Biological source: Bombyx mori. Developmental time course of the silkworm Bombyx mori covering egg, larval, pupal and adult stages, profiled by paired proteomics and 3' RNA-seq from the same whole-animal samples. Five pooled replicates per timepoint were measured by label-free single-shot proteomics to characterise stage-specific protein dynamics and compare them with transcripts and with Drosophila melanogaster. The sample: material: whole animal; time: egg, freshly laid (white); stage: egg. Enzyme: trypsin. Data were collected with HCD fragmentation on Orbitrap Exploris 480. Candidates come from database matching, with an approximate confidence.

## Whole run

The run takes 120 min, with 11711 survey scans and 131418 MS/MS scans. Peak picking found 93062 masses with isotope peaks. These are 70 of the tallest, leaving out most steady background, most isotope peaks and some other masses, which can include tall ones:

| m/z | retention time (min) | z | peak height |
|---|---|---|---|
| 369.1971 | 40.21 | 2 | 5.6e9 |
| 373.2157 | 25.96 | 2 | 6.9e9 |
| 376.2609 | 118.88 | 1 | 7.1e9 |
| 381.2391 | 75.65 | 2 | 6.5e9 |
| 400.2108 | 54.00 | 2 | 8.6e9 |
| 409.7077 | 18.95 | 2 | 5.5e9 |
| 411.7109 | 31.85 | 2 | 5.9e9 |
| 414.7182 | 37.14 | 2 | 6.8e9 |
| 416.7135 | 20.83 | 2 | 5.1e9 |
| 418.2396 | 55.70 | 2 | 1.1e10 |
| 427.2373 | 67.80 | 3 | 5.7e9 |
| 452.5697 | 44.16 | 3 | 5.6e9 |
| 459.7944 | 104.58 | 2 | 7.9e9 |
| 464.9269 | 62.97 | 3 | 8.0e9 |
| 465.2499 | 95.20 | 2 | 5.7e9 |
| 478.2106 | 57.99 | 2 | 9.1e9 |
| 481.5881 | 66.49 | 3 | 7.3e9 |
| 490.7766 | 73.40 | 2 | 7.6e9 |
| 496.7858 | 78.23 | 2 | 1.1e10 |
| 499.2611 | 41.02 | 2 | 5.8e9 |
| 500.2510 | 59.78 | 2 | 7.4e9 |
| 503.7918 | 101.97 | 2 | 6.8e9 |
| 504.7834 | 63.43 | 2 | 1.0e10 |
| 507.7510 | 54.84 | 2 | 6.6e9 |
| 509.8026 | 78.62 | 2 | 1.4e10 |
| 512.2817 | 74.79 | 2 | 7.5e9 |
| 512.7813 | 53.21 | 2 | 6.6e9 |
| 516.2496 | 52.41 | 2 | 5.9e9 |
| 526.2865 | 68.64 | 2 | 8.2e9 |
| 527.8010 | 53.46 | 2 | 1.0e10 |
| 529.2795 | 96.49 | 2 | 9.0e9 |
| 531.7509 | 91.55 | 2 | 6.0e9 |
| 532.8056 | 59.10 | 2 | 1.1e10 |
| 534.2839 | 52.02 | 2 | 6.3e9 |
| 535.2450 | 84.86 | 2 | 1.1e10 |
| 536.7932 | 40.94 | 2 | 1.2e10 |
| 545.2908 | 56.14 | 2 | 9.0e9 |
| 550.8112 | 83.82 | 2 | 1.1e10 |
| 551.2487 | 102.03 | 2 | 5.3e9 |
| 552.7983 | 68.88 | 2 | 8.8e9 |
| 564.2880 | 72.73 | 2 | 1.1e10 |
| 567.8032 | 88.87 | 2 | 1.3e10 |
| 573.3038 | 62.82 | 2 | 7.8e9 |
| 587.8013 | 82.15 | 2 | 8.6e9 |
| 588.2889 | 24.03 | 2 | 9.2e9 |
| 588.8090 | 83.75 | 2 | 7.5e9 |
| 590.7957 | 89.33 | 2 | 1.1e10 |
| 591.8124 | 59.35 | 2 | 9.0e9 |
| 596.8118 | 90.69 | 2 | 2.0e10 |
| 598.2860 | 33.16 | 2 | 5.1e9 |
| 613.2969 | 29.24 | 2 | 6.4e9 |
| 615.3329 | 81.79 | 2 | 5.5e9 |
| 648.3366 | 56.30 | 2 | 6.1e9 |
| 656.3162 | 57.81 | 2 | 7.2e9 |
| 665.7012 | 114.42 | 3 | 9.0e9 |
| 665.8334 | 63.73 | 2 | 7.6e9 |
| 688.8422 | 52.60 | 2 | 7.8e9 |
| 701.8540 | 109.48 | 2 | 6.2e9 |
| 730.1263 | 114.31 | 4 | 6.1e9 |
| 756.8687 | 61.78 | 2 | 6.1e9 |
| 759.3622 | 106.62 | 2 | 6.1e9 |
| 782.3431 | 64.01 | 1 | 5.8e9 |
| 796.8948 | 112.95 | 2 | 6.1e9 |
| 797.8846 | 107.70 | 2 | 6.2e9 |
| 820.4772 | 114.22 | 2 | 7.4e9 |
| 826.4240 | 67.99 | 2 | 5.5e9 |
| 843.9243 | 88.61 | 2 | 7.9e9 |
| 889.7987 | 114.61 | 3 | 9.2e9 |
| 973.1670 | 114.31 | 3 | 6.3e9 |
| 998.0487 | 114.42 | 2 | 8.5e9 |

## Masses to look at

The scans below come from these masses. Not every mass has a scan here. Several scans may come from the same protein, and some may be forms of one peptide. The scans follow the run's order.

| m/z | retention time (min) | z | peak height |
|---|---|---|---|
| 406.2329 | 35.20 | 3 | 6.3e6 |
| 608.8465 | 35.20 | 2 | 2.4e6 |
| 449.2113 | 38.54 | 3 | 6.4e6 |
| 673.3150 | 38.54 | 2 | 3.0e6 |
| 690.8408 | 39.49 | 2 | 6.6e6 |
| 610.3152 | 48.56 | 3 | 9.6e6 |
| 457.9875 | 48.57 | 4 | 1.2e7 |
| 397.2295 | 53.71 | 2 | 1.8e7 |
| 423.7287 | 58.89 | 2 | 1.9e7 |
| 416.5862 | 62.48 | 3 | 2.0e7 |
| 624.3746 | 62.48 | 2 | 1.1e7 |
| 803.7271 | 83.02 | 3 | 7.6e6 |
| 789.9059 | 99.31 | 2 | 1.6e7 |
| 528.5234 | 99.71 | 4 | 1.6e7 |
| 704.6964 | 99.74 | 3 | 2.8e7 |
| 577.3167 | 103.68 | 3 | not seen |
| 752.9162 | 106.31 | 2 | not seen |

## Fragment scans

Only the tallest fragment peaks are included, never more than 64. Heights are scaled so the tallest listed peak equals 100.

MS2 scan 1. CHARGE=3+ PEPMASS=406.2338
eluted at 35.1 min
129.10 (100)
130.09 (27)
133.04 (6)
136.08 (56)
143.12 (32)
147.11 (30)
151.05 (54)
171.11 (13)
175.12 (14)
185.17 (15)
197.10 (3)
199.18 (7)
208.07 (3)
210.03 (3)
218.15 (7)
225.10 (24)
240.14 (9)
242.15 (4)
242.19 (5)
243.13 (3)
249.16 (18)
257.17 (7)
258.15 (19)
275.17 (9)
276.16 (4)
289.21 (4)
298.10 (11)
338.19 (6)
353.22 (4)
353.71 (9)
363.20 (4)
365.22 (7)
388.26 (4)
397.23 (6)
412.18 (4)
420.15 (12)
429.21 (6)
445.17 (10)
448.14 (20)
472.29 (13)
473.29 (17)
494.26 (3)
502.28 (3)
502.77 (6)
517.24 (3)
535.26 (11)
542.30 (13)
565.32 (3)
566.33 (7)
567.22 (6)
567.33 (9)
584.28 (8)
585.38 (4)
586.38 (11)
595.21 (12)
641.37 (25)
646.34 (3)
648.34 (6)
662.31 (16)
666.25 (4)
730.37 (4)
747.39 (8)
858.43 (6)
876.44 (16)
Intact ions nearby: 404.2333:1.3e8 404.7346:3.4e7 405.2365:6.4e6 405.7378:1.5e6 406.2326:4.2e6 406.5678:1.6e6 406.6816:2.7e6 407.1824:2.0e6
Hits:
#1 VLKETEELQK: high
Peaks accounted for: 129.10 is y(1)-H2O, 130.09 is y(1)-NH3, 147.11 is y(1), 185.17 is a(2), 257.17 is y(2)-H2O, 258.15 is y(2)-NH3, 275.17 is y(2), 388.26 is y(3), 494.26 is y(8)-NH3++, 502.77 is y(8)++, 646.34 is y(5), 730.37 is y(6)-NH3, 747.39 is y(6), 858.43 is y(7)-H2O, 876.44 is y(7)

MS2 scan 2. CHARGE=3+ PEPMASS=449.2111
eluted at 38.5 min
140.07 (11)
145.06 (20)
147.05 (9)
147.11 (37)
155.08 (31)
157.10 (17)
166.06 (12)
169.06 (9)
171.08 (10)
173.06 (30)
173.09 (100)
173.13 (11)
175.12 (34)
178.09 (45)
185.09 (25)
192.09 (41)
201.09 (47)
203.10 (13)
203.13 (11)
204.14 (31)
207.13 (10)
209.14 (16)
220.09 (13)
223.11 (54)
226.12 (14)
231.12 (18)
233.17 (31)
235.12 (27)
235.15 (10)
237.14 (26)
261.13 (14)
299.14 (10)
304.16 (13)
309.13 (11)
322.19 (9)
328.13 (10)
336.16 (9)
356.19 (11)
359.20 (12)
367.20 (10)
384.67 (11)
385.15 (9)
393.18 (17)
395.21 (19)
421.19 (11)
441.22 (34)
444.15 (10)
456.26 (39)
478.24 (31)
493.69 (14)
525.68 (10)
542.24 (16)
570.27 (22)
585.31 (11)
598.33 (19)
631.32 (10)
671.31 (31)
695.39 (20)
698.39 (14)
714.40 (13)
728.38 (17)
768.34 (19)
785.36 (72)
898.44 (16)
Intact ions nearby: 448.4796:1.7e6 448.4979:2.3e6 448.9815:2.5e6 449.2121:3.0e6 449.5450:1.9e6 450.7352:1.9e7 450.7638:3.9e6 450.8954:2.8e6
Hits:
#1 GDQFINTEHER: high
Peaks accounted for: 145.06 is a(2), 173.06 is b(2), 304.16 is y(2), 336.16 is y(5)++, 384.67 is y(6)-NH3++, 393.18 is y(6)++, 441.22 is y(3), 570.27 is y(4), 671.31 is y(5), 768.34 is y(6)-NH3, 785.36 is y(6), 898.44 is y(7)

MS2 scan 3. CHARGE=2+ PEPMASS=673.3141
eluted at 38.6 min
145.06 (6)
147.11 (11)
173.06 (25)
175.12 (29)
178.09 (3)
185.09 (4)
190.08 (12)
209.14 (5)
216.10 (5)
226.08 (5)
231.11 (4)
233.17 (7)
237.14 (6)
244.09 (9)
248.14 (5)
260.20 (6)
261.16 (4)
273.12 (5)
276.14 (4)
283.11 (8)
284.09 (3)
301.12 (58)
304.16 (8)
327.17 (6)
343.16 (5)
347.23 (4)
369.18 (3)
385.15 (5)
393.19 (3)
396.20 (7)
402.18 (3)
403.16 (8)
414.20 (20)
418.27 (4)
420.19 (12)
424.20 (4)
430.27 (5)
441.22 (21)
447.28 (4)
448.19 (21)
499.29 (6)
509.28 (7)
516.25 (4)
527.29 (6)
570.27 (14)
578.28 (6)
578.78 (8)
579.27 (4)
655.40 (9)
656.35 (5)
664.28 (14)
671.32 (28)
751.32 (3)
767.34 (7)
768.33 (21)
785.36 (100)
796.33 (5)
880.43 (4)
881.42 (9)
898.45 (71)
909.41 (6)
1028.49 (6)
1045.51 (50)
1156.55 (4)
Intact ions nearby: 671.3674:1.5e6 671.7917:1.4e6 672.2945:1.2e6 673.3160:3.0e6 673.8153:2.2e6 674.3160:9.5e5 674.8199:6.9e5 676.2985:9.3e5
Same neutral mass as scan 2, in a different charge state and at about the same time. Recurring here: scan 2's b(2), y(2), y(3), y(4), y(5), y(6), y(6)++ and y(7).
Hits:
#1 GDQFINTEHER: high
Peaks accounted for: 145.06 is a(2), 173.06 is b(2), 175.12 is y(1), 216.10 is internal-NT, 233.17 is internal-FI-CO, 244.09 is internal-DQ, 248.14 is internal-QF-CO, 261.16 is internal-FI, 273.12 is a(3), 276.14 is internal-QF, 283.11 is b(3)-H2O, 284.09 is b(3)-NH3, 301.12 is b(3), 304.16 is y(2), 393.19 is y(6)++, 420.19 is a(4), 424.20 is y(3)-NH3, 441.22 is y(3), 448.19 is b(4), 570.27 is y(4), 578.28 is y(9)-H2O++, 578.78 is y(9)-NH3++, 671.32 is y(5), 768.33 is y(6)-NH3, 785.36 is y(6), 880.43 is y(7)-H2O, 881.42 is y(7)-NH3, 898.45 is y(7), 1028.49 is y(8)-NH3, 1045.51 is y(8), 1156.55 is y(9)-NH3

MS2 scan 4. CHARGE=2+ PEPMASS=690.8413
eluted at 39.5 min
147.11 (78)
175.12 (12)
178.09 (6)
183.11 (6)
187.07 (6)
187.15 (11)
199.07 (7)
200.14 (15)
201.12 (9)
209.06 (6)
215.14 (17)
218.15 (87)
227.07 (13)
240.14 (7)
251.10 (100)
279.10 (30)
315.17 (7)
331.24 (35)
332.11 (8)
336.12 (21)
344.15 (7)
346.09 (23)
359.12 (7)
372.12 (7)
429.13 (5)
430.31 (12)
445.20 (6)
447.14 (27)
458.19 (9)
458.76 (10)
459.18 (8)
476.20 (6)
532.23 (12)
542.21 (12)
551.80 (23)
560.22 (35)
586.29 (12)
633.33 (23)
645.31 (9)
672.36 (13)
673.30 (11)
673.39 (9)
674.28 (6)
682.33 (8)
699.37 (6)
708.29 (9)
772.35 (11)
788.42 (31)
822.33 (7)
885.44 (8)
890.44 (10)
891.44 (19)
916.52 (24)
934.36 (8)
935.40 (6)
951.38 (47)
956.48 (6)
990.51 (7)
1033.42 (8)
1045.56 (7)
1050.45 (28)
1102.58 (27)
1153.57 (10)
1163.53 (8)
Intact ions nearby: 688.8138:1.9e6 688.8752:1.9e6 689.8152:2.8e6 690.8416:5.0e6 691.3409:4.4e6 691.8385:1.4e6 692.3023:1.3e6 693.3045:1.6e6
Hits:
#1 DYGEKDNEVLAK: high
Peaks accounted for: 147.11 is y(1), 187.07 is internal-GE, 200.14 is y(2)-H2O, 201.12 is y(2)-NH3, 218.15 is y(2), 251.10 is a(2), 279.10 is b(2), 315.17 is internal-GEK, 331.24 is y(3), 336.12 is b(3), 359.12 is internal-DNE, 430.31 is y(4), 458.19 is internal-DNEV, 458.76 is y(8)++, 476.20 is b(8)++, 551.80 is y(10)++, 633.33 is y(11)++, 673.39 is y(6), 682.33 is parent-NH3++, 708.29 is b(6), 788.42 is y(7), 822.33 is b(7), 916.52 is y(8), 934.36 is b(8)-NH3, 951.38 is b(8), 1033.42 is b(9)-NH3, 1045.56 is y(9), 1050.45 is b(9), 1102.58 is y(10), 1163.53 is b(10)

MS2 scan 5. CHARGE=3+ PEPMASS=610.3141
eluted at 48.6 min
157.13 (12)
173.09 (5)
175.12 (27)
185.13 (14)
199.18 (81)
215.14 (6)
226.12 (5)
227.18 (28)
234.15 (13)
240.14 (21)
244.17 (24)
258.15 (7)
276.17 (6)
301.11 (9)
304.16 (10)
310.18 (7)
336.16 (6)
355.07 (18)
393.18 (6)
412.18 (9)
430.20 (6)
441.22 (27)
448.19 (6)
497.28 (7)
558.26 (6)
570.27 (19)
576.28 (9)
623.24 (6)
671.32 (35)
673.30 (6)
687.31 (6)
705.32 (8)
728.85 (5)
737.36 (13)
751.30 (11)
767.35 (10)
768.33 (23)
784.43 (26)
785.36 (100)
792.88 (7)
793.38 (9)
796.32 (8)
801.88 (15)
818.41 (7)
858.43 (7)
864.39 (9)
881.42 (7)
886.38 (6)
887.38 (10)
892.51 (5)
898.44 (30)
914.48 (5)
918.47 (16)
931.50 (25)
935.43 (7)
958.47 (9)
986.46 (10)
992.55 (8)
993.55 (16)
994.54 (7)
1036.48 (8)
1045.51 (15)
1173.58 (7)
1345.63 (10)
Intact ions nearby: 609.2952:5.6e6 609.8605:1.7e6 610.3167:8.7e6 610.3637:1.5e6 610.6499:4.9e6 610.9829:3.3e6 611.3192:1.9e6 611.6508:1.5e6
Relative to scan 3, the neutral mass is about 483.31 Da heavier. Recurring here: that scan's y(1), y(2), y(3), y(4), y(5), y(6), y(7) and y(8). Shifted by that mass: scan 3's b(3) to 784.43 (b(7) here), b(4) to 931.50 (b(8) here).
Hits:
#1 IIEKGDQFINTEHER: high
Peaks accounted for: 175.12 is y(1), 199.18 is a(2), 227.18 is b(2), 234.15 is b(4)-NH3++, 240.14 is internal-EK-H2O, 258.15 is internal-EK, 301.11 is internal-GDQ, 304.16 is y(2), 336.16 is y(5)++, 430.20 is internal-EKGD, 441.22 is y(3), 448.19 is internal-GDQF, 570.27 is y(4), 671.32 is y(5), 728.85 is y(12)-NH3++, 737.36 is y(12)++, 767.35 is y(6)-H2O, 768.33 is y(6)-NH3, 784.43 is b(7), 785.36 is y(6), 792.88 is y(13)-H2O++, 793.38 is y(13)-NH3++, 801.88 is y(13)++, 858.43 is y(14)++, 881.42 is y(7)-NH3, 898.44 is y(7), 914.48 is b(8)-NH3, 931.50 is b(8), 1045.51 is y(8), 1173.58 is y(9), 1345.63 is y(11)

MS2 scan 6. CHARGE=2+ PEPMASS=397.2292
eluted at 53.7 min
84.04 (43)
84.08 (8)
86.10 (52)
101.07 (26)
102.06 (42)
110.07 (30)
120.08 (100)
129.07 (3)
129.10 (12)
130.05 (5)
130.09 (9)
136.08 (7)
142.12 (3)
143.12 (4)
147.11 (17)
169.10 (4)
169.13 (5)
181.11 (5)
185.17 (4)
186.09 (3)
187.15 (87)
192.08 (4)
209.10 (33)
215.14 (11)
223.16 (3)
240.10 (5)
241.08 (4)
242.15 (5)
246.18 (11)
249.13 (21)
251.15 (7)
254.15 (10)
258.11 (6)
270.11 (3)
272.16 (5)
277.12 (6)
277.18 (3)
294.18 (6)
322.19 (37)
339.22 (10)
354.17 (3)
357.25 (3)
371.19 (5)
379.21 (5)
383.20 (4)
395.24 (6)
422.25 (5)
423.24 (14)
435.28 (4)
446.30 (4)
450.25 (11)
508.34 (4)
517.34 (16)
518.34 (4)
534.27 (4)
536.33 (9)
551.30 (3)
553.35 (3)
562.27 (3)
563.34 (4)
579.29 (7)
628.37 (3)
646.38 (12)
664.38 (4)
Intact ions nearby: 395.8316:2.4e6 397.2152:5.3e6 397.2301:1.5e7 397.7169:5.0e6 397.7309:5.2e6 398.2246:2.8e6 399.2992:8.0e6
Hits:
#1 FEASLVK: high
Peaks accounted for: 84.04 is immonium E-H2O, 84.08 is immonium K-NH3, 86.10 is immonium L/I, 102.06 is immonium E, 120.08 is immonium F, 129.10 is y(1)-H2O, 130.09 is y(1)-NH3, 147.11 is y(1), 215.14 is y(4)-NH3++, 246.18 is y(2), 249.13 is a(2), 254.15 is internal-ASL-H2O, 272.16 is internal-ASL, 277.12 is b(2), 446.30 is y(4), 517.34 is y(5), 628.37 is y(6)-H2O, 646.38 is y(6)

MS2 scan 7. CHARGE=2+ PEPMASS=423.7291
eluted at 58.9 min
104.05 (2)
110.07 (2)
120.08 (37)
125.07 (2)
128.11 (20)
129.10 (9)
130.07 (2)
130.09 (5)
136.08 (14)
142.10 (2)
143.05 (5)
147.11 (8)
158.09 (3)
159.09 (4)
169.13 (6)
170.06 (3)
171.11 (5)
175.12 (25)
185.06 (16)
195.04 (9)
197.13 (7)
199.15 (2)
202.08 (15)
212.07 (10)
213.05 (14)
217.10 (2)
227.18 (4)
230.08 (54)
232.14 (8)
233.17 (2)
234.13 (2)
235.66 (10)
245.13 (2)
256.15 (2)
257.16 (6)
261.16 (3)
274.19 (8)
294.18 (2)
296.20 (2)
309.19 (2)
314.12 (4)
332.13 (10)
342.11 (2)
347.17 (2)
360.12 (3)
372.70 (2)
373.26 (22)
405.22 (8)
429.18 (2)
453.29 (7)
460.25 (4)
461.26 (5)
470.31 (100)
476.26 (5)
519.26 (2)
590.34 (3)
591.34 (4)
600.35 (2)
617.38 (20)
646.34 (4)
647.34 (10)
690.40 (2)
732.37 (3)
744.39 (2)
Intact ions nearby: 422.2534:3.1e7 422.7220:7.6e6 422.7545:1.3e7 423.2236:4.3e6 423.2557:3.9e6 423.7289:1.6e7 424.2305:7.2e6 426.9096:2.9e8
Hits:
#1 DNFPVVR: fairly high
Peaks accounted for: 120.08 is immonium F, 158.09 is y(1)-NH3, 169.13 is internal-PV-CO, 175.12 is y(1), 197.13 is internal-PV, 199.15 is internal-VV, 202.08 is a(2), 212.07 is b(2)-H2O, 213.05 is b(2)-NH3, 230.08 is b(2), 235.66 is y(4)++, 245.13 is internal-FP, 257.16 is y(2)-NH3, 274.19 is y(2), 296.20 is internal-PVV, 309.19 is y(5)++, 360.12 is b(3)-NH3, 373.26 is y(3), 453.29 is y(4)-NH3, 470.31 is y(4), 600.35 is y(5)-NH3, 617.38 is y(5)

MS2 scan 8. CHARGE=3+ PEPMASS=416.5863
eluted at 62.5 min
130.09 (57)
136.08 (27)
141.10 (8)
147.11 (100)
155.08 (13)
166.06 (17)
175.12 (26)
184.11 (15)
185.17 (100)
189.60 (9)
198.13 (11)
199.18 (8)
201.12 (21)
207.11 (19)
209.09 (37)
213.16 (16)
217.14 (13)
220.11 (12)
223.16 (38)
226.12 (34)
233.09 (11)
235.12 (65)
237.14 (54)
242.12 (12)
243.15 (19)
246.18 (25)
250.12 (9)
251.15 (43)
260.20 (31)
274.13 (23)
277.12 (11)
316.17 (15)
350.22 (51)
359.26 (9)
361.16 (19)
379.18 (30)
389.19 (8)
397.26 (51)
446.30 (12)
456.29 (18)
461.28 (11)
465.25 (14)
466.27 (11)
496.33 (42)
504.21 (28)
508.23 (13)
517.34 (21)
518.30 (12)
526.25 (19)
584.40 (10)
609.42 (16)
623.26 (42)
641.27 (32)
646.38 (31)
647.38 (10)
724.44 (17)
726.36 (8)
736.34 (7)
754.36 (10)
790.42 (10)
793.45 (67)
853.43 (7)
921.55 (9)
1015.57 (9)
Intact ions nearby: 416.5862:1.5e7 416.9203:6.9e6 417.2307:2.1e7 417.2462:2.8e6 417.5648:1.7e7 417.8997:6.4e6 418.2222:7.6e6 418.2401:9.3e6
Compared with scan 6, the neutral mass is about 454.29 Da heavier. Recurring here: that scan's y(1), y(2), y(4), y(5) and y(6).
Hits:
#1 VINKFEASLVK: high
Peaks accounted for: 130.09 is y(1)-NH3, 147.11 is y(1), 185.17 is a(2), 213.16 is b(2), 246.18 is y(2), 359.26 is y(3), 446.30 is y(4), 461.28 is y(8)++, 517.34 is y(5), 518.30 is y(9)++, 646.38 is y(6), 793.45 is y(7), 921.55 is y(8)
Further peaks fit a co-eluting peptide: HPGSFDIVHIK, 3+, precursor 417.23. Ions: 235.12 is b(2), 260.20 is y(2), 379.18 is b(4), 397.26 is y(3), 496.33 is y(4), 526.25 is b(5), 641.27 is b(6), 724.44 is y(6), 754.36 is b(7), 853.43 is b(8)

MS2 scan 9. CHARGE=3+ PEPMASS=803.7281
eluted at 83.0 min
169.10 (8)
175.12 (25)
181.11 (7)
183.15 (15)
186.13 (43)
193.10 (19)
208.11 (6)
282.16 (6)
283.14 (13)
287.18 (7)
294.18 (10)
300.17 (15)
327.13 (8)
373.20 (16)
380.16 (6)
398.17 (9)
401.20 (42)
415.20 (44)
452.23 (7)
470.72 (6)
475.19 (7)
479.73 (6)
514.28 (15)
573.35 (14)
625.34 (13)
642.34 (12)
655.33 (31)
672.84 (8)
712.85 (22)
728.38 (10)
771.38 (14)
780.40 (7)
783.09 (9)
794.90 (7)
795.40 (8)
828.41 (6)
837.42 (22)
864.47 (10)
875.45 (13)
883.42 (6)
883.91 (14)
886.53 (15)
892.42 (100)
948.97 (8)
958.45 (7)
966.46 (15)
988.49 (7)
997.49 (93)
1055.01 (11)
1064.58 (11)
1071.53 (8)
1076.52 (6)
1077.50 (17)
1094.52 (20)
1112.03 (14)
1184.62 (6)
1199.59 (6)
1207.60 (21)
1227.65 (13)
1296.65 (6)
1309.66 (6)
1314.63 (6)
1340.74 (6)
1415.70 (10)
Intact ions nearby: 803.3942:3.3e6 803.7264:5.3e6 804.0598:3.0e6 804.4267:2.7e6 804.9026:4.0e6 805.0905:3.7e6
Hits:
#1 GKNDPIPFDDSQGFTTDELRR isolated at M+1: fairly high
Peaks accounted for: 169.10 is b(2)-NH3, 175.12 is y(1), 186.13 is b(2), 282.16 is b(3)-H2O, 283.14 is b(3)-NH3, 287.18 is y(4)++, 300.17 is b(3), 327.13 is internal-NDP, 398.17 is b(4)-NH3, 415.20 is b(4), 475.19 is internal-PFDD, 573.35 is y(4), 625.34 is b(6), 655.33 is y(11)++, 712.85 is y(12)++, 883.42 is y(15)-H2O++, 883.91 is y(15)-NH3++, 892.42 is y(15)++, 948.97 is y(16)++, 988.49 is y(17)-H2O++, 997.49 is y(17)++, 1055.01 is y(18)++, 1112.03 is y(19)++, 1309.66 is y(11)

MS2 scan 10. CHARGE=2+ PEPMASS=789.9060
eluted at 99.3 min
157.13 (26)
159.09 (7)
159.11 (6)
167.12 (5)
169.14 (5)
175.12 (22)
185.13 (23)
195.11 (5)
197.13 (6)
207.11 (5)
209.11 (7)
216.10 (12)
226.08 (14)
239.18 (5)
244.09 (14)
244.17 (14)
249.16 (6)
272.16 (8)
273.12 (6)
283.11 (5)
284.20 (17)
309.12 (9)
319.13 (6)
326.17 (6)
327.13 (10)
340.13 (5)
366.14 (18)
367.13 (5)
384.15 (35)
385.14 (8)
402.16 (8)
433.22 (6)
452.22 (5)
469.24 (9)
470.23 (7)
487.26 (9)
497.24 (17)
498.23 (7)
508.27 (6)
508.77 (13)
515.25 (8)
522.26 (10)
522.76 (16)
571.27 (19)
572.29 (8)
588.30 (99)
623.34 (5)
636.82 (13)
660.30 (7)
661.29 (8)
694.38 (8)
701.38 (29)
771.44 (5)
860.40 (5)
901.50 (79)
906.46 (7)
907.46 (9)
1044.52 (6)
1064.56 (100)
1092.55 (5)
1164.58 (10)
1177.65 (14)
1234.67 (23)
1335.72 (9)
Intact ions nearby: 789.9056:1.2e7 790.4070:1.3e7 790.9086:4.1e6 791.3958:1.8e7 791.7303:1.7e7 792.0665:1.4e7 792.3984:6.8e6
Hits:
#1 ENTGLYLSLPGC[Carbamidomethyl]VR: high
Peaks accounted for: 175.12 is y(1), 216.10 is a(2), 226.08 is b(2)-H2O, 244.09 is b(2), 272.16 is internal-TGL, 273.12 is internal-NTG, 327.13 is b(3)-H2O, 384.15 is b(4)-H2O, 402.16 is b(4), 487.26 is a(5), 497.24 is b(5)-H2O, 498.23 is b(5)-NH3, 515.25 is b(5), 571.27 is y(5)-NH3, 588.30 is y(5), 660.30 is b(6)-H2O, 661.29 is b(6)-NH3, 701.38 is y(6), 901.50 is y(8), 1064.56 is y(9), 1177.65 is y(10), 1234.67 is y(11), 1335.72 is y(12)

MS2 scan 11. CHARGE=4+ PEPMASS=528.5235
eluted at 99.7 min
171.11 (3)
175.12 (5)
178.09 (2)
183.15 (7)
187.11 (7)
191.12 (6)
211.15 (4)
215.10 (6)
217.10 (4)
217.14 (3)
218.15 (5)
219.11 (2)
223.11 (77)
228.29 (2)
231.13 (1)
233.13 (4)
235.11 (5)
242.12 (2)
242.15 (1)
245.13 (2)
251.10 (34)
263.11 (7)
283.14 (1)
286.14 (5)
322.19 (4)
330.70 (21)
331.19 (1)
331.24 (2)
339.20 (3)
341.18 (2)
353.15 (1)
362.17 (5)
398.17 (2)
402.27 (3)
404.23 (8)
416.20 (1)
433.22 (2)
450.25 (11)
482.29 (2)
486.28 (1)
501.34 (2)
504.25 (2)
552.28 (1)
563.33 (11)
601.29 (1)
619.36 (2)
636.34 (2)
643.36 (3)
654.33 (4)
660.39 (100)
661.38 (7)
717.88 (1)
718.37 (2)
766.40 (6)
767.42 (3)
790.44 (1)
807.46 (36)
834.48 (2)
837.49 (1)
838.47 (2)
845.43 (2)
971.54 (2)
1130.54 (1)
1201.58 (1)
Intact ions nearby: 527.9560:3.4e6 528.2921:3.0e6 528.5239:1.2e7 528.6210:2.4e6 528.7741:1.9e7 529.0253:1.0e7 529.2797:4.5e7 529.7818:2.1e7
Hits:
#1 FDVAFPYGDKHDAFVALAK: fairly high
Peaks accounted for: 218.15 is y(2), 235.11 is a(2), 263.11 is b(2), 331.24 is y(3), 362.17 is b(3), 402.27 is y(4), 486.28 is y(9)++, 501.34 is y(5), 636.34 is y(12)++, 717.88 is y(13)++, 766.40 is y(14)++, 834.48 is y(8), 971.54 is y(9)
Further peaks fit a co-eluting peptide: SYFPIQFR, 2+, precursor 529.28. Ions: 175.12 is y(1), 251.10 is b(2), 322.19 is y(2), 398.17 is b(3), 450.25 is y(3), 563.33 is y(4), 660.39 is y(5), 807.46 is y(6)

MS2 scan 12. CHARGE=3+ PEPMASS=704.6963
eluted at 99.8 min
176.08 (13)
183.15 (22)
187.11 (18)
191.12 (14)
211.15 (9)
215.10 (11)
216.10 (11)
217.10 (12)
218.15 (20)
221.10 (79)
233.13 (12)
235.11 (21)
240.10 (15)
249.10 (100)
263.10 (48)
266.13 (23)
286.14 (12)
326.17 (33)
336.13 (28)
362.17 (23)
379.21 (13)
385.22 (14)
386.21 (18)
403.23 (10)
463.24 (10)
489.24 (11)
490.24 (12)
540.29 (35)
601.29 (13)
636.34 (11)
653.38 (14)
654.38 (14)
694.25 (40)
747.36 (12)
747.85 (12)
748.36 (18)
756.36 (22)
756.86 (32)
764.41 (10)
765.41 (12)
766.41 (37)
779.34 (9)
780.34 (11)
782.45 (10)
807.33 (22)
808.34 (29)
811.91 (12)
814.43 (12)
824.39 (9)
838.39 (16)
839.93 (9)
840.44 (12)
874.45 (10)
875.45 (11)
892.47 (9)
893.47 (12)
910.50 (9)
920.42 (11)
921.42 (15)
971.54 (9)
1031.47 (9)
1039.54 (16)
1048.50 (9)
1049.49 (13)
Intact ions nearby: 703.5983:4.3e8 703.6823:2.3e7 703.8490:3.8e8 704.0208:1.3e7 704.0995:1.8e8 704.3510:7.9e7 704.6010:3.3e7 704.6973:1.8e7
Hits:
#1 FDVAFPYGDKHDAFVALAK isolated at M+1: fairly high
Peaks accounted for: 218.15 is y(2), 235.11 is a(2), 263.10 is b(2), 362.17 is b(3), 636.34 is y(12)++, 766.41 is y(14)++, 839.93 is y(15)++, 840.44 is y(15)++ isotope, 875.45 is y(16)++, 971.54 is y(9)

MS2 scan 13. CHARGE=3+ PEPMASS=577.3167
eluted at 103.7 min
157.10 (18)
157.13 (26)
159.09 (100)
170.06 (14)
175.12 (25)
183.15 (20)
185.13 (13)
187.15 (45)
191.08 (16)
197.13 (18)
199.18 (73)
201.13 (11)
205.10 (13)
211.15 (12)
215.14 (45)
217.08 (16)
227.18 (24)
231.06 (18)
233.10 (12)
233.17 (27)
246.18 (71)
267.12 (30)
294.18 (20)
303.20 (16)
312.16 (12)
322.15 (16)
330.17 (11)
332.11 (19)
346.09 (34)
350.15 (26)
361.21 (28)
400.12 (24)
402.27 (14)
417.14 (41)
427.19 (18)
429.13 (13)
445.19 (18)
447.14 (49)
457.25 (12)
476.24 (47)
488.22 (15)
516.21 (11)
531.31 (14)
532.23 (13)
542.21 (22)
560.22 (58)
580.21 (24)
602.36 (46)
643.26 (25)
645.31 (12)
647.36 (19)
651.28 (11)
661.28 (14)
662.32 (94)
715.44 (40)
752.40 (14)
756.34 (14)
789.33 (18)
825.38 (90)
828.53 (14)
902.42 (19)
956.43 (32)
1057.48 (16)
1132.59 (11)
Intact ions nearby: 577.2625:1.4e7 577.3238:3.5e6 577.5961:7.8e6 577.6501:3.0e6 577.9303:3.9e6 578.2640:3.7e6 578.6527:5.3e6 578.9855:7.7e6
Hits:
#1 DSKDVDELLIAEVGVK: high
Peaks accounted for: 246.18 is y(2), 303.20 is y(3), 402.27 is y(4), 531.31 is y(5), 602.36 is y(6), 643.26 is b(6)-NH3, 715.44 is y(7), 789.33 is b(7), 828.53 is y(8), 902.42 is b(8)
Further peaks fit a co-eluting peptide: ITDDDLTMYWDDVK, 3+, precursor 577.26. Ions: 215.14 is b(2), 330.17 is b(3), 361.21 is y(3), 445.19 is b(4), 476.24 is y(4), 560.22 is b(5), 662.32 is y(5), 825.38 is y(6), 956.43 is y(7), 1057.48 is y(8)

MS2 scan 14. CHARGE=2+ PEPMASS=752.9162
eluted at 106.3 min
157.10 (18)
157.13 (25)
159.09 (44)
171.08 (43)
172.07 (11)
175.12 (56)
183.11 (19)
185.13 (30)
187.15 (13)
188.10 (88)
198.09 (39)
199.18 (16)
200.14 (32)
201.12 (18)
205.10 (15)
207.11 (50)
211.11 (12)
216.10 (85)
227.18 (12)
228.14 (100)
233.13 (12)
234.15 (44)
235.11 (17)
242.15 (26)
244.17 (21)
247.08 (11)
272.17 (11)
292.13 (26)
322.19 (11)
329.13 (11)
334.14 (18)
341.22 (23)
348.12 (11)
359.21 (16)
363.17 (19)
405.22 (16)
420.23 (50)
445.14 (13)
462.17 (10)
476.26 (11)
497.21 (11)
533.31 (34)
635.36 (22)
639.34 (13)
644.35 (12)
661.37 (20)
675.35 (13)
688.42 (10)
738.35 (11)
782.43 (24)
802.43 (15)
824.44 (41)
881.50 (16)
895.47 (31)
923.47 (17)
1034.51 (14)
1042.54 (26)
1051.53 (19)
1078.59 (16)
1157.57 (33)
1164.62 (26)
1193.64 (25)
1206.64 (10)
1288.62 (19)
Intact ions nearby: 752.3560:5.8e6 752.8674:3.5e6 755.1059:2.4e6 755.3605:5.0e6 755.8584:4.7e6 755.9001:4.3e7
Hits:
#1 INILQTFHLYDK: fairly high
Peaks accounted for: 200.14 is a(2), 211.11 is b(2)-NH3, 228.14 is b(2), 341.22 is b(3), 675.35 is y(5), 923.47 is y(7), 1034.51 is y(8)-NH3, 1051.53 is y(8), 1164.62 is y(9)

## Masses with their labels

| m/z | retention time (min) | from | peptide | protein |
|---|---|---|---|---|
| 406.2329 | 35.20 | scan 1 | VLKETEELQK | Endoplasmic reticulum resident protein 29 (A0A8R1WIC2) |
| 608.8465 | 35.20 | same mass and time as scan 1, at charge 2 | VLKETEELQK | Endoplasmic reticulum resident protein 29 (A0A8R1WIC2) |
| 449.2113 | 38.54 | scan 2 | GDQFINTEHER | Endoplasmic reticulum resident protein 29 (A0A8R1WIC2) |
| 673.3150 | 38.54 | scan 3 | GDQFINTEHER | Endoplasmic reticulum resident protein 29 (A0A8R1WIC2) |
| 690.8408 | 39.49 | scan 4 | DYGEKDNEVLAK | Endoplasmic reticulum resident protein 29 (A0A8R1WIC2) |
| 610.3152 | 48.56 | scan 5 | IIEKGDQFINTEHER | Endoplasmic reticulum resident protein 29 (A0A8R1WIC2) |
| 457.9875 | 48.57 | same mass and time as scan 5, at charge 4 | IIEKGDQFINTEHER | Endoplasmic reticulum resident protein 29 (A0A8R1WIC2) |
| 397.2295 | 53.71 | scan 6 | FEASLVK | Endoplasmic reticulum resident protein 29 (A0A8R1WIC2) |
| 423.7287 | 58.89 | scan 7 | DNFPVVR | Endoplasmic reticulum resident protein 29 (A0A8R1WIC2) |
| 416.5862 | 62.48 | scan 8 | VINKFEASLVK | Endoplasmic reticulum resident protein 29 (A0A8R1WIC2) |
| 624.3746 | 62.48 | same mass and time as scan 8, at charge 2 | VINKFEASLVK | Endoplasmic reticulum resident protein 29 (A0A8R1WIC2) |
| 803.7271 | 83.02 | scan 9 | GKNDPIPFDDSQGFTTDELRR isolated at M+1 | Endoplasmic reticulum resident protein 29 (A0A8R1WIC2) |
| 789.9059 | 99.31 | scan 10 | ENTGLYLSLPGC[Carbamidomethyl]VR | Endoplasmic reticulum resident protein 29 (A0A8R1WIC2) |
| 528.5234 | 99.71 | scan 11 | FDVAFPYGDKHDAFVALAK | Endoplasmic reticulum resident protein 29 (A0A8R1WIC2) |
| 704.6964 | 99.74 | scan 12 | FDVAFPYGDKHDAFVALAK isolated at M+1 | Endoplasmic reticulum resident protein 29 (A0A8R1WIC2) |
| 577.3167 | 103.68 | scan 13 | DSKDVDELLIAEVGVK | Endoplasmic reticulum resident protein 29 (A0A8R1WIC2) |
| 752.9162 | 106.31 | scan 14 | INILQTFHLYDK | Endoplasmic reticulum resident protein 29 (A0A8R1WIC2) |

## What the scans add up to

- Scans 1, 2, 3, 4, 5, 6, 7, 8, 9, 10, 11, 12, 13 and 14: 12 peptides of Endoplasmic reticulum resident protein 29 (A0A8R1WIC2). These scans cover residues 37-94, 101-107, 112-132, 136-149, 169-178, 198-212 and 233-244 of its 254 residues.